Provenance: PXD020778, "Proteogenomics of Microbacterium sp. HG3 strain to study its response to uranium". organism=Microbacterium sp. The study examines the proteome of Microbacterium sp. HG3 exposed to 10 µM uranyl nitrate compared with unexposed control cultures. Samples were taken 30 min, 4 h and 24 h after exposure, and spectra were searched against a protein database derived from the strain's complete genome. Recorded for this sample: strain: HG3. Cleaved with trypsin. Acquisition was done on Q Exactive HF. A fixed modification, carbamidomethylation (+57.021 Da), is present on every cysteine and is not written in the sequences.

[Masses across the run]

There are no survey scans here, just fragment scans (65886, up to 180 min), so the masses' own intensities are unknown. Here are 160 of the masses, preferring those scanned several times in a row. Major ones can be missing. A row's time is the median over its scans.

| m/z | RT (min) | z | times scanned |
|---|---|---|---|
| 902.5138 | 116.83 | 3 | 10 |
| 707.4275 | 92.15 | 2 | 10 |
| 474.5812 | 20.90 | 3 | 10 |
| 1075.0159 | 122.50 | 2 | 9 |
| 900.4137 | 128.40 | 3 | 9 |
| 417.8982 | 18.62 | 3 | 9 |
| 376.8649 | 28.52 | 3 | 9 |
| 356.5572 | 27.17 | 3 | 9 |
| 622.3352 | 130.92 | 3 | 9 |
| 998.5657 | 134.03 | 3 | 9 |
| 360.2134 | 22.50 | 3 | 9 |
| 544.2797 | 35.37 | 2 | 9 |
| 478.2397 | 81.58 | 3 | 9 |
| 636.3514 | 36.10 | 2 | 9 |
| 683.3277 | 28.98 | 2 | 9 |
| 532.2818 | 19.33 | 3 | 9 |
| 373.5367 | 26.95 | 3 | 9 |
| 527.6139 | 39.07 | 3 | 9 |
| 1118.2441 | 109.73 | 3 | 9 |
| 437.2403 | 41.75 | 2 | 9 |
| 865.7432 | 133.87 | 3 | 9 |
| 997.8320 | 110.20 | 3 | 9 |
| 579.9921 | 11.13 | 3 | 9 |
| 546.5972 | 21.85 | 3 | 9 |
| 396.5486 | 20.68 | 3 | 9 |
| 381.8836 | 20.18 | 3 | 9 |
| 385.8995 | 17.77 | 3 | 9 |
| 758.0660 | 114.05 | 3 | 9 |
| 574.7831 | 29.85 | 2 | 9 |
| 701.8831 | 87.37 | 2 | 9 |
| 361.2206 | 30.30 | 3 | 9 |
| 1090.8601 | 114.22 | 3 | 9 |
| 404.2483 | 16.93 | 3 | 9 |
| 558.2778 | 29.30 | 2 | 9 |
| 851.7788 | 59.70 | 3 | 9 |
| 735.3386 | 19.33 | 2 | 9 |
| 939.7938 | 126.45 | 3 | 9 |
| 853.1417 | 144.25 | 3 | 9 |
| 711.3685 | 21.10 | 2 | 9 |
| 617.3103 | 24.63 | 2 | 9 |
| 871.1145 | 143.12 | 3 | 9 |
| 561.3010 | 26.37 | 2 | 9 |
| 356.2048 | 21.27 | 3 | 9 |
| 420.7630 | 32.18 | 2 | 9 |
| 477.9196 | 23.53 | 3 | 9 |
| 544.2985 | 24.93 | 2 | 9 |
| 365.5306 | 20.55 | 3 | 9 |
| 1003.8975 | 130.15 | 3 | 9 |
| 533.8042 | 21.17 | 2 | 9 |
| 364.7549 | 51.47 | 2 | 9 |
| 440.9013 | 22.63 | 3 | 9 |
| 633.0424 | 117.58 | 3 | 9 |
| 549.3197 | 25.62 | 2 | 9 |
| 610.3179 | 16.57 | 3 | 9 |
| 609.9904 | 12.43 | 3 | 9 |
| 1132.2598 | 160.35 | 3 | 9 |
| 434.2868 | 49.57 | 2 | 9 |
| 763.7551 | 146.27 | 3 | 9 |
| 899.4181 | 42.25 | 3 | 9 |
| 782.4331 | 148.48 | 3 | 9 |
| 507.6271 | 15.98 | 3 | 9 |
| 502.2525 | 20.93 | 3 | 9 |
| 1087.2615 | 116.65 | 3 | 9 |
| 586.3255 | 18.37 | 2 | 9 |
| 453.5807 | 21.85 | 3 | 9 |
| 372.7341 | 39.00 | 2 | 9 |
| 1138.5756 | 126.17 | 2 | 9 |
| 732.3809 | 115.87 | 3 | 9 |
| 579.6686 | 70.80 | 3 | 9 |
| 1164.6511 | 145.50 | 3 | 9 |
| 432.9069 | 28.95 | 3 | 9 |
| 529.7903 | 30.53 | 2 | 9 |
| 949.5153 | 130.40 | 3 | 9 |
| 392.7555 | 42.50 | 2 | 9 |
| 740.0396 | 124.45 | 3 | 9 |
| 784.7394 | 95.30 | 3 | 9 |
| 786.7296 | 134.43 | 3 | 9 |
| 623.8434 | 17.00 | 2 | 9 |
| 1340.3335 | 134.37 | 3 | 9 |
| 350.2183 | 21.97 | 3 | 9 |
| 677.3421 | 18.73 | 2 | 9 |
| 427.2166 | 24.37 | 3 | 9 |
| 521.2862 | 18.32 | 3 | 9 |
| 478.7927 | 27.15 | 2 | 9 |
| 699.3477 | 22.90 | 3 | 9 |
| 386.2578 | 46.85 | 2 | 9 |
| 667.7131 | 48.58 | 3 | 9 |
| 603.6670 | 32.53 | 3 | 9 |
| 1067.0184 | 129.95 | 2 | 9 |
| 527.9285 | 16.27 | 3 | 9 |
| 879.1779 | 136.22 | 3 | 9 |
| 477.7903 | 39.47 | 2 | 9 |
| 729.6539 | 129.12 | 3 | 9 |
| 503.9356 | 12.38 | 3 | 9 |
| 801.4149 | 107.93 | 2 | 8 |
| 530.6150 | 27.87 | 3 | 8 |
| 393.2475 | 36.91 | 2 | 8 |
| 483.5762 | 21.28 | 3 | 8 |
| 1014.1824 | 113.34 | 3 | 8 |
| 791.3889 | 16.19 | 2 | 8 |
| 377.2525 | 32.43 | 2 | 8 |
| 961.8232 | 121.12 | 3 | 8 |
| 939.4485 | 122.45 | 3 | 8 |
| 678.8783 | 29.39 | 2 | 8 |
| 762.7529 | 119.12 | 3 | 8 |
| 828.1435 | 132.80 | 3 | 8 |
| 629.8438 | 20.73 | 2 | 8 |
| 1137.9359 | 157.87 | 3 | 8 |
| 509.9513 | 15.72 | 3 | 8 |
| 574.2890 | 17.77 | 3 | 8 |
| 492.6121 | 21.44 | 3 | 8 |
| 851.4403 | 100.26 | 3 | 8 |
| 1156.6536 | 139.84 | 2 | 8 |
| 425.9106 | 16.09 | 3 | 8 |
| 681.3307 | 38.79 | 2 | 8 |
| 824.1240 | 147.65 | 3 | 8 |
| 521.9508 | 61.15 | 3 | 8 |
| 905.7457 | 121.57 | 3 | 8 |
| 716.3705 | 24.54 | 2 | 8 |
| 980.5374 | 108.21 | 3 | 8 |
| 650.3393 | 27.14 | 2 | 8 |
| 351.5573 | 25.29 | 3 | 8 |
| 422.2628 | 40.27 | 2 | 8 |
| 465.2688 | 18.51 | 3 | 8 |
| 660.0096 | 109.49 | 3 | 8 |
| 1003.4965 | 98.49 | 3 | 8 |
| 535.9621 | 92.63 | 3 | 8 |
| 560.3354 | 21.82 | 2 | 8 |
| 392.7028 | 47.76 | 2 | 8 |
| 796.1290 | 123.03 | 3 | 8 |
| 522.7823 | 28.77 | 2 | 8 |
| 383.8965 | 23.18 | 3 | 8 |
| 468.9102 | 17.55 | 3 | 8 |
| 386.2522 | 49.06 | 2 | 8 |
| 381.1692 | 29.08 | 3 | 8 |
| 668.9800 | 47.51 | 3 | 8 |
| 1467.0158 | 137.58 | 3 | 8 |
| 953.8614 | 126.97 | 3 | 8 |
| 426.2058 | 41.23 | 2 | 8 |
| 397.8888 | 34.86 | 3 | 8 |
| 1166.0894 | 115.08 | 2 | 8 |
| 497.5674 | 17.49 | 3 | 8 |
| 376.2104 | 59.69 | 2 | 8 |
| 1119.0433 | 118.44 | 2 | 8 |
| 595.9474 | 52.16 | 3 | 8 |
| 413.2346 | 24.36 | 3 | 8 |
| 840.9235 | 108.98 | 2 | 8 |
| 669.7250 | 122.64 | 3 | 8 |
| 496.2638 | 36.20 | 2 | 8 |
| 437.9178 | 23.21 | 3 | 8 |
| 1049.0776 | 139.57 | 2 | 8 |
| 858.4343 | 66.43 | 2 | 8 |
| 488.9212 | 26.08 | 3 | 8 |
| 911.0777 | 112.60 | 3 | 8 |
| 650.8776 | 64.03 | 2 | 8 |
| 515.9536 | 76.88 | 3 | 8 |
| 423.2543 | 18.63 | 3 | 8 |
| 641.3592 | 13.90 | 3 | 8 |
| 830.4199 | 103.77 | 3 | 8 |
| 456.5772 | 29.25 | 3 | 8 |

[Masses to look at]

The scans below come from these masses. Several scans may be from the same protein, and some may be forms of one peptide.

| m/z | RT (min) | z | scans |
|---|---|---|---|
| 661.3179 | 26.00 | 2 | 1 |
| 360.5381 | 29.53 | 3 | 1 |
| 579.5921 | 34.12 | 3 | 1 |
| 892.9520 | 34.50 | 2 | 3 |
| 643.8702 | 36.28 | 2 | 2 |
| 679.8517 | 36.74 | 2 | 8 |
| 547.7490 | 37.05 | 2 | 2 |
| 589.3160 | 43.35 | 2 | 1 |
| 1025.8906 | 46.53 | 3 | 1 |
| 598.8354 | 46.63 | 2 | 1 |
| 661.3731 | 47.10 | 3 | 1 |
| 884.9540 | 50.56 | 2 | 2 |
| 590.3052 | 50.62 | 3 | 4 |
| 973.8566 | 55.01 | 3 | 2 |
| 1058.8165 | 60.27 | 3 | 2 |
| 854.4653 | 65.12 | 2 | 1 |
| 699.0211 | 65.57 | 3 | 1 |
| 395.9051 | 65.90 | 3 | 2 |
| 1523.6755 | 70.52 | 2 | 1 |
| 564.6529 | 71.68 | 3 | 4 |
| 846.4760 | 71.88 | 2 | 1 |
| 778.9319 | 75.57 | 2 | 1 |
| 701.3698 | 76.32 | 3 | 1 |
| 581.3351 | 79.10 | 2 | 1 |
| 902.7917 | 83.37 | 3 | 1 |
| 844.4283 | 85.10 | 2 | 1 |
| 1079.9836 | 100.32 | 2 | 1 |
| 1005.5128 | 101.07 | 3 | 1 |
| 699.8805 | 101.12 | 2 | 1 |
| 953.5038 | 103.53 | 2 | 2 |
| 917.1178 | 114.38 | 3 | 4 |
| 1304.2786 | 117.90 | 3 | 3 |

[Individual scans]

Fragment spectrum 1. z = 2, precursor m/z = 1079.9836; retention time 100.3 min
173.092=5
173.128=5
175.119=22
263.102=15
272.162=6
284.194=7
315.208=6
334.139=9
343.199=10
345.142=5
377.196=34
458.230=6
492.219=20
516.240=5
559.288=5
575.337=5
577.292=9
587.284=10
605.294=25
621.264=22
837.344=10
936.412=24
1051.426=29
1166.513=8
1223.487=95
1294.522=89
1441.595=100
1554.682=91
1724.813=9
Proposed peptide: FDATGILFAGDDVTDEDAMR (confidence 0.99)
From: Trehalose 6-phosphate phosphatase (otsB, A0AAD3X4K7, Microbacterium maritypicum)
Fragment matches:
173.092=5 = internal-AT
173.128=5 = unknown
175.119=22 = y1
263.102=15 = b2
272.162=6 = internal-TGI
284.194=7 = unknown
315.208=6 = unknown
334.139=9 = b3
343.199=10 = internal-ATGI
345.142=5 = internal-DATG
377.196=34 = y3
458.230=6 = unknown
492.219=20 = unknown
516.240=5 = unknown
559.288=5 = unknown
575.337=5 = unknown
577.292=9 = unknown
587.284=10 = b6-H2O
605.294=25 = b6
621.264=22 = y5
837.344=10 = y7
936.412=24 = y8
1051.426=29 = y9
1166.513=8 = unknown
1223.487=95 = y11
1294.522=89 = y12
1441.595=100 = y13
1554.682=91 = y14
1724.813=9 = unknown

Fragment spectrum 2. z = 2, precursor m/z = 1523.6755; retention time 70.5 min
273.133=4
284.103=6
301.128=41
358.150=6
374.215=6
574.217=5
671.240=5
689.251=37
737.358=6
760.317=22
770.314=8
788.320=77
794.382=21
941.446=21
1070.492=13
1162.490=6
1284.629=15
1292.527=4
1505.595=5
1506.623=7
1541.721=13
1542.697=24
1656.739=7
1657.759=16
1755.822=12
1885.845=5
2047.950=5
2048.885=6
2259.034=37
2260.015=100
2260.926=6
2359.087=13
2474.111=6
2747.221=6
Proposed peptide: YHGTDDVPNYEVDQETLEFGYAEQAR (confidence 0.99)
From: Uncharacterized protein (F6W70_09220, A0A4Y4B7N7, Microbacterium maritypicum)
Fragment matches:
273.133=4 = a2
284.103=6 = unknown
301.128=41 = b2
358.150=6 = b3
374.215=6 = y3
574.217=5 = b5
671.240=5 = b6-H2O
689.251=37 = b6
737.358=6 = y6
760.317=22 = unknown
770.314=8 = b7-H2O
788.320=77 = b7
794.382=21 = y7
941.446=21 = y8
1070.492=13 = y9
1162.490=6 = b10
1284.629=15 = y11
1292.527=4 = unknown
1505.595=5 = b13
1506.623=7 = unknown
1541.721=13 = y13
1542.697=24 = unknown
1656.739=7 = y14
1657.759=16 = unknown
1755.822=12 = y15
1885.845=5 = unknown
2047.950=5 = y17
2048.885=6 = unknown
2259.034=37 = y19
2260.015=100 = unknown
2260.926=6 = unknown
2359.087=13 = unknown
2474.111=6 = unknown
2747.221=6 = unknown

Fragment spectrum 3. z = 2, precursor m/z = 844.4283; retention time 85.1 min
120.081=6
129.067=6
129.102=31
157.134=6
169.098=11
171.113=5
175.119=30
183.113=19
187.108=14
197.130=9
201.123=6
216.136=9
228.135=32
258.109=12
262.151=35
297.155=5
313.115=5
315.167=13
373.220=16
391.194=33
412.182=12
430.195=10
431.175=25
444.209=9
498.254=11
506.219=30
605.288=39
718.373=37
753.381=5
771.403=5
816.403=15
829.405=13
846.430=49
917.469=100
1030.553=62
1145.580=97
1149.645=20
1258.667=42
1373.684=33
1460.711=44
Proposed peptide: GAVSDLDLAQIVDESR (confidence 0.99)
Fragment matches:
120.081=6 = unknown
129.067=6 = b2
129.102=31 = unknown
157.134=6 = unknown
169.098=11 = internal-VS-H2O
171.113=5 = internal-AV
175.119=30 = y1
183.113=19 = unknown
187.108=14 = internal-VS
197.130=9 = unknown
201.123=6 = unknown
216.136=9 = unknown
228.135=32 = b3
258.109=12 = unknown
262.151=35 = y2
297.155=5 = b4-H2O
313.115=5 = unknown
315.167=13 = b4
373.220=16 = unknown
391.194=33 = y3
412.182=12 = b5-H2O
430.195=10 = b5
431.175=25 = internal-SDLD
444.209=9 = unknown
498.254=11 = unknown
506.219=30 = y4
605.288=39 = y5
718.373=37 = y6
753.381=5 = b8-H2O
771.403=5 = unknown
816.403=15 = unknown
829.405=13 = y7-NH3
846.430=49 = y7
917.469=100 = y8
1030.553=62 = y9
1145.580=97 = y10
1149.645=20 = unknown
1258.667=42 = y11
1373.684=33 = y12
1460.711=44 = y13

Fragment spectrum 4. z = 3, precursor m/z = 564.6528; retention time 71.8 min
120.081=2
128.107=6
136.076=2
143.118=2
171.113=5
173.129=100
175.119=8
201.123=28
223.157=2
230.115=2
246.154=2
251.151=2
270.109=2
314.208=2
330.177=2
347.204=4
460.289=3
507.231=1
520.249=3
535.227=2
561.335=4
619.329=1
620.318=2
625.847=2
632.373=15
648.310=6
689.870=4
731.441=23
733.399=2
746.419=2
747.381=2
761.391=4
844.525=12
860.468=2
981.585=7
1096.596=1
Proposed peptide: SILGAGPDHLVATITAR (confidence 0.99)
Fragment matches:
120.081=2 = unknown
128.107=6 = unknown
136.076=2 = unknown
143.118=2 = internal-LG-CO
171.113=5 = internal-LG
173.129=100 = a2
175.119=8 = y1
201.123=28 = b2
223.157=2 = internal-HL-CO
230.115=2 = unknown
246.154=2 = y2
251.151=2 = internal-HL
270.109=2 = internal-GPD
314.208=2 = b3
330.177=2 = y3-NH3
347.204=4 = y3
460.289=3 = y4
507.231=1 = unknown
520.249=3 = unknown
535.227=2 = unknown
561.335=4 = y5
619.329=1 = unknown
620.318=2 = unknown
625.847=2 = y12^2
632.373=15 = y6
648.310=6 = unknown
689.870=4 = y14^2
731.441=23 = y7
733.399=2 = unknown
746.419=2 = y15^2
747.381=2 = unknown
761.391=4 = unknown
844.525=12 = y8
860.468=2 = unknown
981.585=7 = y9
1096.596=1 = unknown

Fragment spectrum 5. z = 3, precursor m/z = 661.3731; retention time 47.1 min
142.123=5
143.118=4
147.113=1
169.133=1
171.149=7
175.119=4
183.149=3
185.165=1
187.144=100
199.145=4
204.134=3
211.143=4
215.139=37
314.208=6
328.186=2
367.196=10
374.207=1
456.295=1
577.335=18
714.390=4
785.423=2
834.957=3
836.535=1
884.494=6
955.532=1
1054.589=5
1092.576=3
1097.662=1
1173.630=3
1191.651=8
Proposed peptide: TIVVEVEDRVKHPLYGK (confidence 0.99)
From: Small ribosomal subunit protein uS17 (rpsQ, A0AAD3ZZC7, Microbacterium maritypicum)
Fragment matches:
142.123=5 = unknown
143.118=4 = unknown
147.113=1 = y1
169.133=1 = unknown
171.149=7 = internal-VV-CO
175.119=4 = unknown
183.149=3 = internal-PL-CO
185.165=1 = unknown
187.144=100 = a2
199.145=4 = internal-VV
204.134=3 = y2
211.143=4 = internal-PL
215.139=37 = b2
314.208=6 = b3
328.186=2 = internal-VVE
367.196=10 = y3
374.207=1 = internal-PLY
456.295=1 = unknown
577.335=18 = y5
714.390=4 = y6
785.423=2 = y13^2
834.957=3 = y14^2
836.535=1 = unknown
884.494=6 = y15^2
955.532=1 = unknown
1054.589=5 = unknown
1092.576=3 = unknown
1097.662=1 = y9
1173.630=3 = unknown
1191.651=8 = unknown

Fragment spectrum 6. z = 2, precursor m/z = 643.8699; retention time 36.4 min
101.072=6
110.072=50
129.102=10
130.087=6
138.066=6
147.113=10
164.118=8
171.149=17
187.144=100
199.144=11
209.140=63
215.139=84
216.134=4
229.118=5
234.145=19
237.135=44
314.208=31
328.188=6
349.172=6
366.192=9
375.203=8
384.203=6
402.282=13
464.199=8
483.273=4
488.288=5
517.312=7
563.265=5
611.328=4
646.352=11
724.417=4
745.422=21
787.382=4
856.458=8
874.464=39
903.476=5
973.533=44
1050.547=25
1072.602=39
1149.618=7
Compared with scan 5, this peptide measures about 695.37 Da lighter. Shared peaks include scan 5's b2, b3 and y1. Moved by the same mass: that scan's y9 to 402.282 (y3 here).
Proposed peptide: TIVVEVEDRVK (confidence 0.99)
From: Small ribosomal subunit protein uS17 (rpsQ, A0AAD3ZZC7, Microbacterium maritypicum)
Fragment matches:
101.072=6 = unknown
110.072=50 = unknown
129.102=10 = y1-H2O
130.087=6 = y1-NH3
138.066=6 = unknown
147.113=10 = y1
164.118=8 = unknown
171.149=17 = internal-VV-CO
187.144=100 = a2
199.144=11 = internal-VV
209.140=63 = unknown
215.139=84 = b2
216.134=4 = unknown
229.118=5 = internal-VE
234.145=19 = unknown
237.135=44 = unknown
314.208=31 = b3
328.188=6 = internal-VVE
349.172=6 = unknown
366.192=9 = unknown
375.203=8 = unknown
384.203=6 = unknown
402.282=13 = y3
464.199=8 = unknown
483.273=4 = unknown
488.288=5 = unknown
517.312=7 = y4
563.265=5 = unknown
611.328=4 = unknown
646.352=11 = y5
724.417=4 = unknown
745.422=21 = y6
787.382=4 = unknown
856.458=8 = y7-H2O
874.464=39 = y7
903.476=5 = unknown
973.533=44 = y8
1050.547=25 = unknown
1072.602=39 = y9
1149.618=7 = unknown
Probable co-eluting peptide: HVFVQLVDDSK [z=2] - y2 234.145, b2 237.135, y3 349.172, b3 384.203, y4 464.199, b4 483.273, y5 563.265, b5 611.328, b6 724.417, y8 903.476, y9 1050.547, y10 1149.618

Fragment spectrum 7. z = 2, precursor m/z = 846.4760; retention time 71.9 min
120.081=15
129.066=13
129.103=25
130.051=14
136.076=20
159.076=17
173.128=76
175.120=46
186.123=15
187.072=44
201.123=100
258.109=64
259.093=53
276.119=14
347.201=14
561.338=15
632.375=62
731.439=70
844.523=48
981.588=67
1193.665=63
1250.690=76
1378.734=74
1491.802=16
The same neutral mass as scan 4, in a different charge state and at about the same time. Shared peaks include that scan's b2, y1, y3, y5, y6, y7, y8 and y9.
Proposed peptide: SILGAGPDHLVATITAR (confidence 0.99)
Fragment matches:
120.081=15 = unknown
129.066=13 = internal-GA
129.103=25 = unknown
130.051=14 = unknown
136.076=20 = unknown
159.076=17 = unknown
173.128=76 = a2
175.120=46 = y1
186.123=15 = unknown
187.072=44 = unknown
201.123=100 = b2
258.109=64 = unknown
259.093=53 = unknown
276.119=14 = unknown
347.201=14 = y3
561.338=15 = y5
632.375=62 = y6
731.439=70 = y7
844.523=48 = y8
981.588=67 = y9
1193.665=63 = y11
1250.690=76 = y12
1378.734=74 = y14
1491.802=16 = y15

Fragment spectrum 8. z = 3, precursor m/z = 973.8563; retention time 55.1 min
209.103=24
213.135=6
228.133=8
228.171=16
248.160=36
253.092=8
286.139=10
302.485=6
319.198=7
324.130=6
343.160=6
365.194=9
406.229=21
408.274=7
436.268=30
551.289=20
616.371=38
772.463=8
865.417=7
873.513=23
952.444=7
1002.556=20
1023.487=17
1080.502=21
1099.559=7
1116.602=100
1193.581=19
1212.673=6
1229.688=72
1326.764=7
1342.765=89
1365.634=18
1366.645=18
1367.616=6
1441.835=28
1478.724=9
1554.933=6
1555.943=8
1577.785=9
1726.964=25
Proposed peptide: VKAHDEANSAGIGDLVLINETRPLSATK (confidence 0.99)
From: Small ribosomal subunit protein uS17 (rpsQ, A0AAD3ZZC7, Microbacterium maritypicum)
Fragment matches:
209.103=24 = internal-AH
213.135=6 = unknown
228.133=8 = internal-IN
228.171=16 = b2
248.160=36 = y2
253.092=8 = internal-HD
286.139=10 = internal-IGD
302.485=6 = unknown
319.198=7 = y3
324.130=6 = internal-AHD
343.160=6 = internal-GIGD
365.194=9 = unknown
406.229=21 = y4
408.274=7 = a4
436.268=30 = b4
551.289=20 = b5
616.371=38 = y6
772.463=8 = y7
865.417=7 = b8
873.513=23 = y8
952.444=7 = b9
1002.556=20 = y9
1023.487=17 = b10
1080.502=21 = b11
1099.559=7 = y10-NH3
1116.602=100 = y10
1193.581=19 = b12
1212.673=6 = y11-NH3
1229.688=72 = y11
1326.764=7 = unknown
1342.765=89 = y12
1365.634=18 = b14
1366.645=18 = b14+i
1367.616=6 = unknown
1441.835=28 = y13
1478.724=9 = b15
1554.933=6 = y14
1555.943=8 = y14+i
1577.785=9 = b16
1726.964=25 = y16

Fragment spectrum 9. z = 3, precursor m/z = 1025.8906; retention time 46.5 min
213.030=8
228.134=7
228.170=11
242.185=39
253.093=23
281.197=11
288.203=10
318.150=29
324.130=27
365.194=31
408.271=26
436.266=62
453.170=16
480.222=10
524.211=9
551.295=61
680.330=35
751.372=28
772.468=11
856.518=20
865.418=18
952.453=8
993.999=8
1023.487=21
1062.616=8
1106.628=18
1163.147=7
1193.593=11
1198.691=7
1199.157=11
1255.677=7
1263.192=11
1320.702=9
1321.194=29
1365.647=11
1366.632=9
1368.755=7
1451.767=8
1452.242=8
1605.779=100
Relative to scan 8, the neutral mass is about 156.10 Da heavier. Recurring here: scan 8's b2, b4, b5, b8, b9, b10, b12 and b14. Moved by the same mass: that scan's y6 to 772.468 (y7 here).
Proposed peptide: VKAHDEANSAGIGDLVLINETRPLSATKR (confidence 0.90)
From: Small ribosomal subunit protein uS17 (rpsQ, A0AAD3ZZC7, Microbacterium maritypicum)
Fragment matches:
213.030=8 = unknown
228.134=7 = internal-IN
228.170=11 = b2
242.185=39 = unknown
253.093=23 = internal-HD
281.197=11 = b3-H2O
288.203=10 = unknown
318.150=29 = unknown
324.130=27 = internal-AHD
365.194=31 = unknown
408.271=26 = a4
436.266=62 = b4
453.170=16 = unknown
480.222=10 = unknown
524.211=9 = unknown
551.295=61 = b5
680.330=35 = b6
751.372=28 = b7
772.468=11 = y7
856.518=20 = unknown
865.418=18 = b8
952.453=8 = b9
993.999=8 = unknown
1023.487=21 = b10
1062.616=8 = y20^2
1106.628=18 = unknown
1163.147=7 = y22^2
1193.593=11 = b12
1198.691=7 = unknown
1199.157=11 = unknown
1255.677=7 = y11-NH3
1263.192=11 = y24^2
1320.702=9 = y25^2
1321.194=29 = unknown
1365.647=11 = b14
1366.632=9 = unknown
1368.755=7 = y12-NH3
1451.767=8 = unknown
1452.242=8 = unknown
1605.779=100 = unknown

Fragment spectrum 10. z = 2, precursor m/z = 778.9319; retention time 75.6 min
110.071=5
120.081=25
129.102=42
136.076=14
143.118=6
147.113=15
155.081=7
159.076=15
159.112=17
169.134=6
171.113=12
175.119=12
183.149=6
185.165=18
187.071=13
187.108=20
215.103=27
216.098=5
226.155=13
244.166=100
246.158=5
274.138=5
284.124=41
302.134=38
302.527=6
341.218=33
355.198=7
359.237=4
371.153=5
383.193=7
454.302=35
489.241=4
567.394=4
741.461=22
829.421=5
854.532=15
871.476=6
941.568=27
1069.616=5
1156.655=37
Proposed peptide: VDSVSQSLSSLPIPK (confidence 0.99)
From: DUF4191 domain-containing protein (PWF71_07630, A0AAJ5VE38, Microbacterium maritypicum)
Fragment matches:
110.071=5 = unknown
120.081=25 = unknown
129.102=42 = y1-H2O
136.076=14 = unknown
143.118=6 = unknown
147.113=15 = y1
155.081=7 = unknown
159.076=15 = unknown
159.112=17 = unknown
169.134=6 = unknown
171.113=12 = unknown
175.119=12 = unknown
183.149=6 = unknown
185.165=18 = unknown
187.071=13 = unknown
187.108=20 = a2
215.103=27 = b2
216.098=5 = internal-SQ
226.155=13 = y2-H2O
244.166=100 = y2
246.158=5 = unknown
274.138=5 = a3
284.124=41 = b3-H2O
302.134=38 = b3
302.527=6 = unknown
341.218=33 = unknown
355.198=7 = unknown
359.237=4 = unknown
371.153=5 = unknown
383.193=7 = b4-H2O
454.302=35 = y4
489.241=4 = unknown
567.394=4 = y5
741.461=22 = unknown
829.421=5 = unknown
854.532=15 = y8
871.476=6 = unknown
941.568=27 = y9
1069.616=5 = y10
1156.655=37 = y11

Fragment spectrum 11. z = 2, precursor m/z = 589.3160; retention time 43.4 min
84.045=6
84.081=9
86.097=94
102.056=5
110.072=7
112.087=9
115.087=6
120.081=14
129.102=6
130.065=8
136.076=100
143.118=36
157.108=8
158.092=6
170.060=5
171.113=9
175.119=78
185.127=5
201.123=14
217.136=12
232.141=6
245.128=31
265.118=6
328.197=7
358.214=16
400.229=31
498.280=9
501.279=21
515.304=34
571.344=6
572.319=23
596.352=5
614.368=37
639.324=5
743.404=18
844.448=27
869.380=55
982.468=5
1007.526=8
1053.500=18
Proposed peptide: GIYTELTPAGR (confidence 0.99)
From: MarR family transcriptional regulator (DC432_02750, A0A2T7WWE8, Microbacterium testaceum)
Fragment matches:
84.045=6 = immonium E-H2O
84.081=9 = unknown
86.097=94 = immonium L/I
102.056=5 = immonium E
110.072=7 = unknown
112.087=9 = immonium R-NH3
115.087=6 = unknown
120.081=14 = unknown
129.102=6 = unknown
130.065=8 = unknown
136.076=100 = immonium Y
143.118=36 = a2
157.108=8 = y1-H2O
158.092=6 = y1-NH3
170.060=5 = unknown
171.113=9 = b2
175.119=78 = y1
185.127=5 = unknown
201.123=14 = unknown
217.136=12 = unknown
232.141=6 = y2
245.128=31 = unknown
265.118=6 = internal-YT
328.197=7 = unknown
358.214=16 = unknown
400.229=31 = y4
498.280=9 = unknown
501.279=21 = y5
515.304=34 = unknown
571.344=6 = unknown
572.319=23 = unknown
596.352=5 = y6-H2O
614.368=37 = y6
639.324=5 = unknown
743.404=18 = y7
844.448=27 = y8
869.380=55 = unknown
982.468=5 = unknown
1007.526=8 = y9
1053.500=18 = unknown
Probable co-eluting peptide: RAYTFDDIAVVPSRR [z=3] - y4 515.304, b5 639.324, b7 869.380, b8 982.468, b9 1053.500

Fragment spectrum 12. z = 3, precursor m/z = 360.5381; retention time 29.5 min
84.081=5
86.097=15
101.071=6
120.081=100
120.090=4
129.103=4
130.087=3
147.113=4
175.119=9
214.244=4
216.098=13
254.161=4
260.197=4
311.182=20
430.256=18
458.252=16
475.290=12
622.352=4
Proposed peptide: RPGFFSQIK (confidence 0.98)
From: DUF4191 domain-containing protein (PWF71_07630, A0AAJ5VE38, Microbacterium maritypicum)
Fragment matches:
84.081=5 = immonium K-NH3
86.097=15 = immonium L/I
101.071=6 = immonium Q
120.081=100 = immonium F
120.090=4 = unknown
129.103=4 = y1-H2O
130.087=3 = y1-NH3
147.113=4 = y1
175.119=9 = unknown
214.244=4 = unknown
216.098=13 = internal-SQ
254.161=4 = b2
260.197=4 = y2
311.182=20 = b3
430.256=18 = a4
458.252=16 = b4
475.290=12 = y4
622.352=4 = y5

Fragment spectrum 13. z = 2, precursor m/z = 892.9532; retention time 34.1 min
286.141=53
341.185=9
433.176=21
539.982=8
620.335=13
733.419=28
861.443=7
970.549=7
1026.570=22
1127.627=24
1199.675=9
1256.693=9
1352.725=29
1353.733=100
Proposed peptide: IDGM[Oxidation]PGATGHVLSTSLGR (confidence 0.90)
From: DUF4191 domain-containing protein (PWF71_07630, A0AAJ5VE38, Microbacterium maritypicum)
Fragment matches:
286.141=53 = b3
341.185=9 = unknown
433.176=21 = b4
539.982=8 = unknown
620.335=13 = y6
733.419=28 = y7
861.443=7 = unknown
970.549=7 = unknown
1026.570=22 = y10
1127.627=24 = y11
1199.675=9 = unknown
1256.693=9 = unknown
1352.725=29 = y14
1353.733=100 = unknown

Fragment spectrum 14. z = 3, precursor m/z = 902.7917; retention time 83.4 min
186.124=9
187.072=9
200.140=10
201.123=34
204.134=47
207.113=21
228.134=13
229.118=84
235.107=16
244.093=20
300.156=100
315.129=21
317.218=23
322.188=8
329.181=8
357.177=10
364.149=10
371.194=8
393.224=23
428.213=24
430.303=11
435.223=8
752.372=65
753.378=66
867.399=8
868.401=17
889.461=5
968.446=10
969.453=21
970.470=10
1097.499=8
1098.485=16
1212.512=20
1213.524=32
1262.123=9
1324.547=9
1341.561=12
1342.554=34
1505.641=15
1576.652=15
Proposed peptide: AIDAGINIIDTADRYSQGGSEELIGK (confidence 0.45); else ALDAGINIIDTADRYSQGGSEELIGK (confidence 0.45)
These differ only by I and L, which have the same mass.
Fragment matches, taking the likeliest candidate:
186.124=9 = y2-H2O
187.072=9 = unknown
200.140=10 = unknown
201.123=34 = unknown
204.134=47 = y2
207.113=21 = unknown
228.134=13 = unknown
229.118=84 = unknown
235.107=16 = unknown
244.093=20 = internal-DAG
300.156=100 = b3
315.129=21 = unknown
317.218=23 = y3
322.188=8 = unknown
329.181=8 = unknown
357.177=10 = internal-IDAG
364.149=10 = unknown
371.194=8 = b4
393.224=23 = unknown
428.213=24 = b5
430.303=11 = y4
435.223=8 = unknown
752.372=65 = unknown
753.378=66 = unknown
867.399=8 = unknown
868.401=17 = unknown
889.461=5 = y9
968.446=10 = unknown
969.453=21 = unknown
970.470=10 = unknown
1097.499=8 = unknown
1098.485=16 = unknown
1212.512=20 = unknown
1213.524=32 = unknown
1262.123=9 = unknown
1324.547=9 = unknown
1341.561=12 = unknown
1342.554=34 = unknown
1505.641=15 = unknown
1576.652=15 = unknown
Probable co-eluting peptide: VEAYEDETDPFDAFR [z=2] - b2 229.118, y2 322.188, y3 393.224, y6 752.372, y7 867.399, y8 968.446, y10 1212.512, y11 1341.561

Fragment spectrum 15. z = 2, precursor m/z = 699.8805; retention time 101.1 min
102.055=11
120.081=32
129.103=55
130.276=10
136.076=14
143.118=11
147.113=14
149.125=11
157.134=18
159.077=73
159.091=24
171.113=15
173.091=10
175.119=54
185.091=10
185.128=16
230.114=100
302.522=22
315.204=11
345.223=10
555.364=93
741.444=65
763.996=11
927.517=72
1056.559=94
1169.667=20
Proposed peptide: SAAIEWWPLGIR (confidence 0.99)
Fragment matches:
102.055=11 = immonium E
120.081=32 = unknown
129.103=55 = unknown
130.276=10 = unknown
136.076=14 = unknown
143.118=11 = internal-LG-CO
147.113=14 = unknown
149.125=11 = unknown
157.134=18 = internal-AI-CO
159.077=73 = b2
159.091=24 = immonium W
171.113=15 = internal-LG
173.091=10 = unknown
175.119=54 = y1
185.091=10 = unknown
185.128=16 = internal-AI
230.114=100 = b3
302.522=22 = unknown
315.204=11 = unknown
345.223=10 = y3
555.364=93 = y5
741.444=65 = y6
763.996=11 = unknown
927.517=72 = y7
1056.559=94 = y8
1169.667=20 = y9

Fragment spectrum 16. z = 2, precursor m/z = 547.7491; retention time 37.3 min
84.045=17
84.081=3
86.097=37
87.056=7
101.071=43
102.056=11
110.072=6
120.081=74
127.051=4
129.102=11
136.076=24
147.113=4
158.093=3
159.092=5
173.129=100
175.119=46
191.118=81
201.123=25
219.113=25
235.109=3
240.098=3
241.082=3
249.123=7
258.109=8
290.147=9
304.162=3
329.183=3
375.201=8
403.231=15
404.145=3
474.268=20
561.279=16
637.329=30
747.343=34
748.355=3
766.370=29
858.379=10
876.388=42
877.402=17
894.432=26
Proposed peptide: AFEGEWAER (confidence 0.99)
Fragment matches:
84.045=17 = immonium E-H2O
84.081=3 = unknown
86.097=37 = unknown
87.056=7 = unknown
101.071=43 = unknown
102.056=11 = immonium E
110.072=6 = unknown
120.081=74 = immonium F
127.051=4 = unknown
129.102=11 = unknown
136.076=24 = unknown
147.113=4 = unknown
158.093=3 = y1-NH3
159.092=5 = immonium W
173.129=100 = unknown
175.119=46 = y1
191.118=81 = a2
201.123=25 = unknown
219.113=25 = b2
235.109=3 = unknown
240.098=3 = unknown
241.082=3 = unknown
249.123=7 = unknown
258.109=8 = unknown
290.147=9 = unknown
304.162=3 = y2
329.183=3 = unknown
375.201=8 = y3
403.231=15 = unknown
404.145=3 = unknown
474.268=20 = unknown
561.279=16 = y4
637.329=30 = unknown
747.343=34 = y6
748.355=3 = unknown
766.370=29 = unknown
858.379=10 = y7-H2O
876.388=42 = y7
877.402=17 = unknown
894.432=26 = unknown
Probable co-eluting peptide: SLQEYALDR [z=2] - b2 201.123, y2 290.147, b3 329.183, y3 403.231, y4 474.268, y5 637.329, y6 766.370, y7 894.432

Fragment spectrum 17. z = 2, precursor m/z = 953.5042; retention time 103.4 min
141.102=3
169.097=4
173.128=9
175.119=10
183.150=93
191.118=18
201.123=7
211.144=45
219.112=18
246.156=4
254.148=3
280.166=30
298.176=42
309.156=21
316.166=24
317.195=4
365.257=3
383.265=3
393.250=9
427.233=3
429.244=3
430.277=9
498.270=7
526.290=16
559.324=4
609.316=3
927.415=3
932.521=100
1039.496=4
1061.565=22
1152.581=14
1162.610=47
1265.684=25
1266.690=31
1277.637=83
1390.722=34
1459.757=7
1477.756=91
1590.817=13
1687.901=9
Proposed peptide: AFPISIDTEPYLELAAR (confidence 0.99)
Fragment matches:
141.102=3 = unknown
169.097=4 = unknown
173.128=9 = internal-IS-CO
175.119=10 = y1
183.150=93 = internal-PI-CO
191.118=18 = a2
201.123=7 = internal-IS
211.144=45 = internal-PI
219.112=18 = b2
246.156=4 = y2
254.148=3 = unknown
280.166=30 = internal-PIS-H2O
298.176=42 = internal-PIS
309.156=21 = unknown
316.166=24 = b3
317.195=4 = y3
365.257=3 = unknown
383.265=3 = unknown
393.250=9 = unknown
427.233=3 = unknown
429.244=3 = unknown
430.277=9 = y4
498.270=7 = b5-H2O
526.290=16 = internal-PISID
559.324=4 = y5
609.316=3 = unknown
927.415=3 = unknown
932.521=100 = y8
1039.496=4 = unknown
1061.565=22 = y9
1152.581=14 = unknown
1162.610=47 = y10
1265.684=25 = unknown
1266.690=31 = unknown
1277.637=83 = y11
1390.722=34 = y12
1459.757=7 = y13-H2O
1477.756=91 = y13
1590.817=13 = unknown
1687.901=9 = y15

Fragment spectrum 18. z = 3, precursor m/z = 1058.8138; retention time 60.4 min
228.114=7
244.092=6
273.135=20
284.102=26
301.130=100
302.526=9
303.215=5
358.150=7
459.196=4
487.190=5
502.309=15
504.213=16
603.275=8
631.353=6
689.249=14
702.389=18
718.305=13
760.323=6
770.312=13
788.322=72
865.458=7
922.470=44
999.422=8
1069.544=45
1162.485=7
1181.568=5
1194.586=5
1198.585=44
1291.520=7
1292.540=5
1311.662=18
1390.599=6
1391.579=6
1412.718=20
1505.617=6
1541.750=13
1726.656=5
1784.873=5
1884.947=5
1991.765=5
Compared with scan 2, this peptide measures about 128.08 Da heavier. The peaks in common include that scan's b2, b3, b6, b7, b10 and b13. Shifted by that mass: scan 2's y3 to 502.309 (y4 here), y6 to 865.458 (y7 here), y7 to 922.470 (y8 here), y8 to 1069.544 (y9 here), y9 to 1198.585 (y10 here).
Proposed peptide: YHGTDDVPNYEVDQETLEFGYAEQARK (confidence 0.99)
From: Uncharacterized protein (F6W70_09220, A0A4Y4B7N7, Microbacterium maritypicum)
Fragment matches:
228.114=7 = unknown
244.092=6 = internal-DQ
273.135=20 = a2
284.102=26 = unknown
301.130=100 = b2
302.526=9 = unknown
303.215=5 = y2
358.150=7 = b3
459.196=4 = b4
487.190=5 = unknown
502.309=15 = y4
504.213=16 = internal-PNYE
603.275=8 = internal-PNYEV
631.353=6 = y5
689.249=14 = b6
702.389=18 = y6
718.305=13 = internal-PNYEVD
760.323=6 = a7
770.312=13 = b7-H2O
788.322=72 = b7
865.458=7 = y7
922.470=44 = y8
999.422=8 = b9
1069.544=45 = y9
1162.485=7 = b10
1181.568=5 = y10-NH3
1194.586=5 = unknown
1198.585=44 = y10
1291.520=7 = b11
1292.540=5 = unknown
1311.662=18 = y11
1390.599=6 = b12
1391.579=6 = unknown
1412.718=20 = y12
1505.617=6 = b13
1541.750=13 = y13
1726.656=5 = unknown
1784.873=5 = y15
1884.947=5 = unknown
1991.765=5 = unknown

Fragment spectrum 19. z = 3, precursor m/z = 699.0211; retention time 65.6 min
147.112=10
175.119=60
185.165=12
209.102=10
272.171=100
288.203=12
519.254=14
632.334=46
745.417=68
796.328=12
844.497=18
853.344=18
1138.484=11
Proposed peptide: AHDEANSAGIGDLVLINETR (confidence 0.90)
From: Small ribosomal subunit protein uS17 (rpsQ, A0AAD3ZZC7, Microbacterium maritypicum)
Fragment matches:
147.112=10 = unknown
175.119=60 = y1
185.165=12 = unknown
209.102=10 = b2
272.171=100 = unknown
288.203=12 = unknown
519.254=14 = y4
632.334=46 = y5
745.417=68 = y6
796.328=12 = b8
844.497=18 = y7
853.344=18 = b9
1138.484=11 = b12

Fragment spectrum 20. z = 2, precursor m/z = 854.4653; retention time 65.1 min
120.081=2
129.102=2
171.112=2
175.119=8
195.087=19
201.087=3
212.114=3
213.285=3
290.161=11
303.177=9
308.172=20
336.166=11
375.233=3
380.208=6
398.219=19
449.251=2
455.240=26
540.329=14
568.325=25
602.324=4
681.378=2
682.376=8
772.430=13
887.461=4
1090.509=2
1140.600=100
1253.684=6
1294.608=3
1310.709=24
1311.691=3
Proposed peptide: FLHGLPGVDAVGLEQR (confidence 0.99)
From: Deoxyribose-phosphate aldolase (deoC, A0ACD4BAI1, Microbacterium maritypicum)
Fragment matches:
120.081=2 = immonium F
129.102=2 = unknown
171.112=2 = internal-GL
175.119=8 = y1
195.087=19 = internal-HG
201.087=3 = unknown
212.114=3 = unknown
213.285=3 = unknown
290.161=11 = unknown
303.177=9 = y2
308.172=20 = internal-LHG
336.166=11 = unknown
375.233=3 = unknown
380.208=6 = b3-H2O
398.219=19 = b3
449.251=2 = unknown
455.240=26 = b4
540.329=14 = a5
568.325=25 = b5
602.324=4 = y5
681.378=2 = unknown
682.376=8 = unknown
772.430=13 = y7
887.461=4 = y8
1090.509=2 = unknown
1140.600=100 = y11
1253.684=6 = y12
1294.608=3 = unknown
1310.709=24 = y13
1311.691=3 = unknown

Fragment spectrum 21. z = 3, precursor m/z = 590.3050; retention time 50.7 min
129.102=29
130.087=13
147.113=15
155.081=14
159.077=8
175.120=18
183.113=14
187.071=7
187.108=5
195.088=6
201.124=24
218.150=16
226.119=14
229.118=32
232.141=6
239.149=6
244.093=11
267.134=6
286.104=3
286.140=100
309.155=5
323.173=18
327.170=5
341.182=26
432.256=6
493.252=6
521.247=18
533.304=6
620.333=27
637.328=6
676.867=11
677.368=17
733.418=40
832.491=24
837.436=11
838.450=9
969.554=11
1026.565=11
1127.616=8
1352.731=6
Against scan 13, the neutral mass is about 16.00 Da lighter. Shared peaks include scan 13's b3, y6, y7, y10, y11 and y14.
Proposed peptide: IDGMPGATGHVLSTSLGR (confidence 0.99)
From: DUF4191 domain-containing protein (PWF71_07630, A0AAJ5VE38, Microbacterium maritypicum)
Fragment matches:
129.102=29 = unknown
130.087=13 = unknown
147.113=15 = unknown
155.081=14 = internal-PG
159.077=8 = internal-TG
175.120=18 = y1
183.113=14 = unknown
187.071=7 = unknown
187.108=5 = unknown
195.088=6 = internal-GH
201.124=24 = a2
218.150=16 = unknown
226.119=14 = internal-PGA
229.118=32 = b2
232.141=6 = y2
239.149=6 = unknown
244.093=11 = unknown
267.134=6 = unknown
286.104=3 = unknown
286.140=100 = b3
309.155=5 = unknown
323.173=18 = unknown
327.170=5 = unknown
341.182=26 = unknown
432.256=6 = y4
493.252=6 = unknown
521.247=18 = internal-PGATGH
533.304=6 = y5
620.333=27 = y6
637.328=6 = unknown
676.867=11 = y14^2
677.368=17 = y14^2+i
733.418=40 = y7
832.491=24 = y8
837.436=11 = unknown
838.450=9 = unknown
969.554=11 = y9
1026.565=11 = y10
1127.616=8 = y11
1352.731=6 = y14

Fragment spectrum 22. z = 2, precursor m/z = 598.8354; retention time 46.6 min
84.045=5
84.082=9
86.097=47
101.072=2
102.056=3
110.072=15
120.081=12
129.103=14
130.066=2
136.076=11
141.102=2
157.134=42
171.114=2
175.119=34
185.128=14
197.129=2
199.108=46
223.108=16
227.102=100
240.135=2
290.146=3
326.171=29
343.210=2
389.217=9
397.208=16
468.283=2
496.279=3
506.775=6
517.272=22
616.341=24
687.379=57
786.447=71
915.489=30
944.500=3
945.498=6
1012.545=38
Proposed peptide: ALPEVAVQVDR (confidence 0.99)
From: Trehalose 6-phosphate phosphatase (otsB, A0AAD3X4K7, Microbacterium maritypicum)
Fragment matches:
84.045=5 = immonium E-H2O
84.082=9 = unknown
86.097=47 = immonium L/I
101.072=2 = immonium Q
102.056=3 = immonium E
110.072=15 = unknown
120.081=12 = unknown
129.103=14 = unknown
130.066=2 = unknown
136.076=11 = unknown
141.102=2 = unknown
157.134=42 = a2
171.114=2 = internal-VA
175.119=34 = y1
185.128=14 = b2
197.129=2 = unknown
199.108=46 = internal-PE-CO
223.108=16 = unknown
227.102=100 = internal-PE
240.135=2 = unknown
290.146=3 = y2
326.171=29 = internal-PEV
343.210=2 = unknown
389.217=9 = y3
397.208=16 = internal-PEVA
468.283=2 = unknown
496.279=3 = internal-PEVAV
506.775=6 = y9^2
517.272=22 = y4
616.341=24 = y5
687.379=57 = y6
786.447=71 = y7
915.489=30 = y8
944.500=3 = unknown
945.498=6 = unknown
1012.545=38 = y9

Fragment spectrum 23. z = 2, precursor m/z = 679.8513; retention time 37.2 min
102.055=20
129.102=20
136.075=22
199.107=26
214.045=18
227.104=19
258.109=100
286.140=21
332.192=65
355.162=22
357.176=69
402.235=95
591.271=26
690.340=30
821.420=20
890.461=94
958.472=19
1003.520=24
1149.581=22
Proposed peptide: not identified

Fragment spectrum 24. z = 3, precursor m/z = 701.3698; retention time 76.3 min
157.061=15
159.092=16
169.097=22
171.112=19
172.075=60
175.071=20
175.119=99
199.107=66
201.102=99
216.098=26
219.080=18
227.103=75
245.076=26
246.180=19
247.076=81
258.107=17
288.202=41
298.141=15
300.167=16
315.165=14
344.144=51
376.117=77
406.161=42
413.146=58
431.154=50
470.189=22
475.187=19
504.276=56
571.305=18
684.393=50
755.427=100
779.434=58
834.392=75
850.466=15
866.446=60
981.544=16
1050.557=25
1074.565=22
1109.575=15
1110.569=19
Proposed peptide: KDIDVLAPEAGDVSEFAVVK (confidence 0.90)
Fragment matches:
157.061=15 = unknown
159.092=16 = unknown
169.097=22 = unknown
171.112=19 = unknown
172.075=60 = unknown
175.071=20 = unknown
175.119=99 = unknown
199.107=66 = unknown
201.102=99 = unknown
216.098=26 = unknown
219.080=18 = unknown
227.103=75 = b2-NH3
245.076=26 = unknown
246.180=19 = y2
247.076=81 = unknown
258.107=17 = internal-EAG
288.202=41 = unknown
298.141=15 = internal-APE
300.167=16 = unknown
315.165=14 = unknown
344.144=51 = internal-DID
376.117=77 = unknown
406.161=42 = unknown
413.146=58 = unknown
431.154=50 = unknown
470.189=22 = internal-PEAGD
475.187=19 = unknown
504.276=56 = unknown
571.305=18 = b5
684.393=50 = b6
755.427=100 = b7
779.434=58 = y7
834.392=75 = unknown
850.466=15 = unknown
866.446=60 = unknown
981.544=16 = b9
1050.557=25 = y10
1074.565=22 = unknown
1109.575=15 = b11
1110.569=19 = b11+i

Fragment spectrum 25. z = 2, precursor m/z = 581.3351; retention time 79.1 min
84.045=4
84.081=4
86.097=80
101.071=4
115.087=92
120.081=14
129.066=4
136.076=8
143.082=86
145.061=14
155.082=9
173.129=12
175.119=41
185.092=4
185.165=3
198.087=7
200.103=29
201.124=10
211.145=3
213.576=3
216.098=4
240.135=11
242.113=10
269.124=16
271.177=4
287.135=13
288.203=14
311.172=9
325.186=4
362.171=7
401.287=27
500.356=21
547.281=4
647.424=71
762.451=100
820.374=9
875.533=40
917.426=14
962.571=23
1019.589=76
Proposed peptide: AAGSLDFVLIR (confidence 0.99)
From: Uncharacterized protein (MLI01_23430, A0A4Y4B6Q4, Microbacterium maritypicum)
Fragment matches:
84.045=4 = unknown
84.081=4 = unknown
86.097=80 = immonium L/I
101.071=4 = internal-AG-CO
115.087=92 = a2
120.081=14 = immonium F
129.066=4 = internal-AG
136.076=8 = unknown
143.082=86 = b2
145.061=14 = internal-GS
155.082=9 = unknown
173.129=12 = internal-SL-CO
175.119=41 = y1
185.092=4 = unknown
185.165=3 = unknown
198.087=7 = internal-AGS-H2O
200.103=29 = b3
201.124=10 = internal-SL
211.145=3 = unknown
213.576=3 = unknown
216.098=4 = internal-AGS
240.135=11 = unknown
242.113=10 = unknown
269.124=16 = b4-H2O
271.177=4 = y2-NH3
287.135=13 = b4
288.203=14 = y2
311.172=9 = unknown
325.186=4 = unknown
362.171=7 = internal-DFV
401.287=27 = y3
500.356=21 = y4
547.281=4 = unknown
647.424=71 = y5
762.451=100 = y6
820.374=9 = unknown
875.533=40 = y7
917.426=14 = unknown
962.571=23 = y8
1019.589=76 = y9

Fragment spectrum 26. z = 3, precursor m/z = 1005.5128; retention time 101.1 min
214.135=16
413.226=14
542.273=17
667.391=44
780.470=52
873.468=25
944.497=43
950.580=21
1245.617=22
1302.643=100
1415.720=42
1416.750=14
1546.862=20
Proposed peptide: RNSPLVIGLGEGENYLGSDVAAFIEHTR (confidence 0.90)
Fragment matches:
214.135=16 = unknown
413.226=14 = y3
542.273=17 = y4
667.391=44 = b6
780.470=52 = b7
873.468=25 = y7
944.497=43 = y8
950.580=21 = b9
1245.617=22 = y11
1302.643=100 = y12
1415.720=42 = y13
1416.750=14 = unknown
1546.862=20 = unknown

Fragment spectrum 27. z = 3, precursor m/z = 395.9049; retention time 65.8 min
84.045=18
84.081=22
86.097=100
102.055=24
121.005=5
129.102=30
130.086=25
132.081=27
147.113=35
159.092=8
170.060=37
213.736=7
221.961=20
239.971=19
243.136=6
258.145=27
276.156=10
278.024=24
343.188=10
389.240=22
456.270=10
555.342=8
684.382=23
Proposed peptide: WRLVEILEK (confidence 0.99)
From: Small ribosomal subunit protein uS17 (rpsQ, A0AAD3ZZC7, Microbacterium maritypicum)
Fragment matches:
84.045=18 = immonium E-H2O
84.081=22 = immonium K-NH3
86.097=100 = immonium L/I
102.055=24 = immonium E
121.005=5 = unknown
129.102=30 = y1-H2O
130.086=25 = y1-NH3
132.081=27 = unknown
147.113=35 = y1
159.092=8 = immonium W
170.060=37 = unknown
213.736=7 = unknown
221.961=20 = unknown
239.971=19 = unknown
243.136=6 = internal-EI
258.145=27 = y2-H2O
276.156=10 = y2
278.024=24 = unknown
343.188=10 = b2
389.240=22 = y3
456.270=10 = b3
555.342=8 = b4
684.382=23 = b5

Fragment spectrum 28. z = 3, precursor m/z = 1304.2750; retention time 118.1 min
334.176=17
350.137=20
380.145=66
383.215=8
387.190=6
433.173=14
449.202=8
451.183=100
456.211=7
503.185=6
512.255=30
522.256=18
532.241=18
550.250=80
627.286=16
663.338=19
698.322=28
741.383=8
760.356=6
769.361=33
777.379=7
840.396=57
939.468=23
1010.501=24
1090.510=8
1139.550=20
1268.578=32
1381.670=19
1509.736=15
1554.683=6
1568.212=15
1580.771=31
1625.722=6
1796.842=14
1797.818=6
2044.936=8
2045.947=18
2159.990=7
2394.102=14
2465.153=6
Proposed peptide: TDYAVINPATGETLASFDTFTDAQIEEAVAAADEAHR (confidence 0.99)
Fragment matches:
334.176=17 = internal-YAV
350.137=20 = internal-DYA
380.145=66 = b3
383.215=8 = y3
387.190=6 = unknown
433.173=14 = b4-H2O
449.202=8 = internal-DYAV
451.183=100 = b4
456.211=7 = internal-PATGE
503.185=6 = unknown
512.255=30 = y4
522.256=18 = a5
532.241=18 = b5-H2O
550.250=80 = b5
627.286=16 = y5
663.338=19 = b6
698.322=28 = y6
741.383=8 = unknown
760.356=6 = b7-NH3
769.361=33 = y7
777.379=7 = b7
840.396=57 = y8
939.468=23 = y9
1010.501=24 = y10
1090.510=8 = unknown
1139.550=20 = y11
1268.578=32 = y12
1381.670=19 = y13
1509.736=15 = y14
1554.683=6 = unknown
1568.212=15 = unknown
1580.771=31 = y15
1625.722=6 = unknown
1796.842=14 = y17
1797.818=6 = unknown
2044.936=8 = y19
2045.947=18 = y19+i
2159.990=7 = y20
2394.102=14 = y22
2465.153=6 = unknown

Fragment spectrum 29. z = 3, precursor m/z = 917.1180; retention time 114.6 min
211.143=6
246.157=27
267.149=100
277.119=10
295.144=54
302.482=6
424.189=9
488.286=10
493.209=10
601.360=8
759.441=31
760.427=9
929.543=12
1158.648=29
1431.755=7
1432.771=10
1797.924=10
Proposed peptide: FFESIDDVPMHCITQGLGTILEAR (confidence 0.90)
Fragment matches:
211.143=6 = unknown
246.157=27 = y2
267.149=100 = a2
277.119=10 = internal-FE
295.144=54 = b2
302.482=6 = unknown
424.189=9 = b3
488.286=10 = y4
493.209=10 = b4-H2O
601.360=8 = y5
759.441=31 = y7
760.427=9 = unknown
929.543=12 = y9
1158.648=29 = y11
1431.755=7 = y13
1432.771=10 = y13+i
1797.924=10 = unknown

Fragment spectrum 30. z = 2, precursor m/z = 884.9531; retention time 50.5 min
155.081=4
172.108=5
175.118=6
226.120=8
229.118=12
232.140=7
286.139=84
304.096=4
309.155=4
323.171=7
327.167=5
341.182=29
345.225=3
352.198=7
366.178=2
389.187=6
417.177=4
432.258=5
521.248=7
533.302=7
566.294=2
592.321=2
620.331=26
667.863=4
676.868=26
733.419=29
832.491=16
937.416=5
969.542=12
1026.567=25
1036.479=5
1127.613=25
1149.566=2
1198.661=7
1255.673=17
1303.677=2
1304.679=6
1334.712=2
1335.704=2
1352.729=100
Same neutral mass as scan 21, at another charge and at about the same time. Shared peaks include that scan's y6, y7, y8, y9, y10, y11, y14 and y14^2.
Proposed peptide: IDGMPGATGHVLSTSLGR (confidence 0.99)
From: DUF4191 domain-containing protein (PWF71_07630, A0AAJ5VE38, Microbacterium maritypicum)
Fragment matches:
155.081=4 = internal-PG
172.108=5 = unknown
175.118=6 = y1
226.120=8 = internal-PGA
229.118=12 = b2
232.140=7 = y2
286.139=84 = b3
304.096=4 = internal-DGM
309.155=4 = unknown
323.171=7 = unknown
327.167=5 = internal-PGAT
341.182=29 = unknown
345.225=3 = y3
352.198=7 = unknown
366.178=2 = unknown
389.187=6 = a4
417.177=4 = b4
432.258=5 = y4
521.248=7 = internal-PGATGH
533.302=7 = y5
566.294=2 = unknown
592.321=2 = unknown
620.331=26 = y6
667.863=4 = y14-H2O^2
676.868=26 = y14^2
733.419=29 = y7
832.491=16 = y8
937.416=5 = b10
969.542=12 = y9
1026.567=25 = y10
1036.479=5 = b11
1127.613=25 = y11
1149.566=2 = b12
1198.661=7 = y12
1255.673=17 = y13
1303.677=2 = unknown
1304.679=6 = unknown
1334.712=2 = y14-H2O
1335.704=2 = y14-NH3
1352.729=100 = y14

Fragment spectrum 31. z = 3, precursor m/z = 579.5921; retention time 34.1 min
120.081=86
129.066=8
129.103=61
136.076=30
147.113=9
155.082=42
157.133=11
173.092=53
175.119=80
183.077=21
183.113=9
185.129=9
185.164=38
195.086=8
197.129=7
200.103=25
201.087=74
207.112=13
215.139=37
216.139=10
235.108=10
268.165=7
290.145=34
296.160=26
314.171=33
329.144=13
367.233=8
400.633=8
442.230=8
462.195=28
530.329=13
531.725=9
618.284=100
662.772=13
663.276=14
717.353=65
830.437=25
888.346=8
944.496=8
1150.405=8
Proposed peptide: EALVFDEDDEQRDR (confidence 0.90)
From: Helix-turn-helix domain containing protein (PWF71_13920, A0AAJ5V9F3, Microbacterium maritypicum)
Fragment matches:
120.081=86 = immonium F
129.066=8 = unknown
129.103=61 = unknown
136.076=30 = unknown
147.113=9 = unknown
155.082=42 = unknown
157.133=11 = internal-AL-CO
173.092=53 = a2
175.119=80 = y1
183.077=21 = b2-H2O
183.113=9 = unknown
185.129=9 = internal-AL
185.164=38 = unknown
195.086=8 = unknown
197.129=7 = unknown
200.103=25 = unknown
201.087=74 = b2
207.112=13 = unknown
215.139=37 = unknown
216.139=10 = unknown
235.108=10 = unknown
268.165=7 = unknown
290.145=34 = y2
296.160=26 = b3-H2O
314.171=33 = b3
329.144=13 = unknown
367.233=8 = unknown
400.633=8 = unknown
442.230=8 = unknown
462.195=28 = unknown
530.329=13 = unknown
531.725=9 = y8^2
618.284=100 = unknown
662.772=13 = y10^2
663.276=14 = y10^2+i
717.353=65 = unknown
830.437=25 = unknown
888.346=8 = unknown
944.496=8 = unknown
1150.405=8 = unknown
Probable co-eluting peptide: GAAELVGVGDDR [z=2] - b2 129.066, b3 200.103, b4 329.144, b5 442.230, y4 462.195, y6 618.284, y7 717.353, y8 830.437

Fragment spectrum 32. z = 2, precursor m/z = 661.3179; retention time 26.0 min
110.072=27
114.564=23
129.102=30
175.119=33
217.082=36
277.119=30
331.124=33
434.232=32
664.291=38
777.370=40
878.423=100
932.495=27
Proposed peptide: SENLTIDDSATR (confidence 0.99)
Fragment matches:
110.072=27 = unknown
114.564=23 = unknown
129.102=30 = unknown
175.119=33 = y1
217.082=36 = b2
277.119=30 = unknown
331.124=33 = b3
434.232=32 = y4
664.291=38 = y6
777.370=40 = y7
878.423=100 = y8
932.495=27 = unknown

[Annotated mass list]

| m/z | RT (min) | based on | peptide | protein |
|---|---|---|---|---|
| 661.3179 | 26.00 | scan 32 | SENLTIDDSATR | - |
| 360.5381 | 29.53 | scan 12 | RPGFFSQIK | DUF4191 domain-containing protein (A0AAJ5VE38) |
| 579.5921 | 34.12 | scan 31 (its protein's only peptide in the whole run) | EALVFDEDDEQRDR | Helix-turn-helix domain containing protein (A0AAJ5V9F3) (rests on one peptide) |
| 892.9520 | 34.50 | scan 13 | IDGM[Oxidation]PGATGHVLSTSLGR | DUF4191 domain-containing protein (A0AAJ5VE38) |
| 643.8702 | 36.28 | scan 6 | TIVVEVEDRVK | rpsQ |
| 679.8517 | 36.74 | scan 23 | unknown | - |
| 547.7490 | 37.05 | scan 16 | AFEGEWAER | - |
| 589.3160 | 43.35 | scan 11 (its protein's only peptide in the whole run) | GIYTELTPAGR | MarR family transcriptional regulator (A0A2T7WWE8) (rests on one peptide) |
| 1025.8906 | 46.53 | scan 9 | VKAHDEANSAGIGDLVLINETRPLSATKR | rpsQ |
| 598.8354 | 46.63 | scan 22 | ALPEVAVQVDR | otsB |
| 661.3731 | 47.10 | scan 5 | TIVVEVEDRVKHPLYGK | rpsQ |
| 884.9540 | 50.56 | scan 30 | IDGMPGATGHVLSTSLGR | DUF4191 domain-containing protein (A0AAJ5VE38) |
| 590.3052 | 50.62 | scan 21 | IDGMPGATGHVLSTSLGR | DUF4191 domain-containing protein (A0AAJ5VE38) |
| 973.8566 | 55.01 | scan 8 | VKAHDEANSAGIGDLVLINETRPLSATK | rpsQ |
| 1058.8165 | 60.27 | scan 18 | YHGTDDVPNYEVDQETLEFGYAEQARK | Uncharacterized protein (A0A4Y4B7N7) |
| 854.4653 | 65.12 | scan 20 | FLHGLPGVDAVGLEQR | deoC |
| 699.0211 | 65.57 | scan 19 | AHDEANSAGIGDLVLINETR | rpsQ |
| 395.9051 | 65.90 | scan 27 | WRLVEILEK | rpsQ |
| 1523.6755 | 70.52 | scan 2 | YHGTDDVPNYEVDQETLEFGYAEQAR | Uncharacterized protein (A0A4Y4B7N7) |
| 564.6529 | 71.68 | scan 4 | SILGAGPDHLVATITAR | - |
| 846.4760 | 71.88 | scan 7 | SILGAGPDHLVATITAR | - |
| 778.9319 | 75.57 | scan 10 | VDSVSQSLSSLPIPK | DUF4191 domain-containing protein (A0AAJ5VE38) |
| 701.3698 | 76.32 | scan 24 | KDIDVLAPEAGDVSEFAVVK | - |
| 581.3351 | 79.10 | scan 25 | AAGSLDFVLIR | Uncharacterized protein (A0A4Y4B6Q4) |
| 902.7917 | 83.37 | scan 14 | AIDAGINIIDTADRYSQGGSEELIGK (I or L uncertain) | - |
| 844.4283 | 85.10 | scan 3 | GAVSDLDLAQIVDESR | - |
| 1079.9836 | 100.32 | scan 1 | FDATGILFAGDDVTDEDAMR | otsB |
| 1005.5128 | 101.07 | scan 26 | RNSPLVIGLGEGENYLGSDVAAFIEHTR | - |
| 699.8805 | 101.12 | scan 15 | SAAIEWWPLGIR | - |
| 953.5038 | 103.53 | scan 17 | AFPISIDTEPYLELAAR | - |
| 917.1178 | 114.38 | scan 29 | FFESIDDVPMHCITQGLGTILEAR | - |
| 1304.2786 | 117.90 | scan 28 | TDYAVINPATGETLASFDTFTDAQIEEAVAAADEAHR | - |

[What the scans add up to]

- Scans 1 and 22: 2 peptides of Trehalose 6-phosphate phosphatase (otsB, A0AAD3X4K7, Microbacterium maritypicum). These scans cover residues 45-55 and 202-221 of its 265 residues.
- Scans 2 and 18: 2 peptides of Uncharacterized protein (F6W70_09220, A0A4Y4B7N7, Microbacterium maritypicum). These scans cover residues 209-235 of its 257 residues.
- Scans 5, 6, 8, 9, 19 and 27: 6 peptides of Small ribosomal subunit protein uS17 (rpsQ, A0AAD3ZZC7, Microbacterium maritypicum). These scans cover residues 47-63 and 71-108 of its 110 residues.
- Scans 10, 12, 13, 21 and 30: 3 peptides of DUF4191 domain-containing protein (PWF71_07630, A0AAJ5VE38, Microbacterium maritypicum). These scans cover residues 11-19, 93-110 and 209-223 of its 236 residues.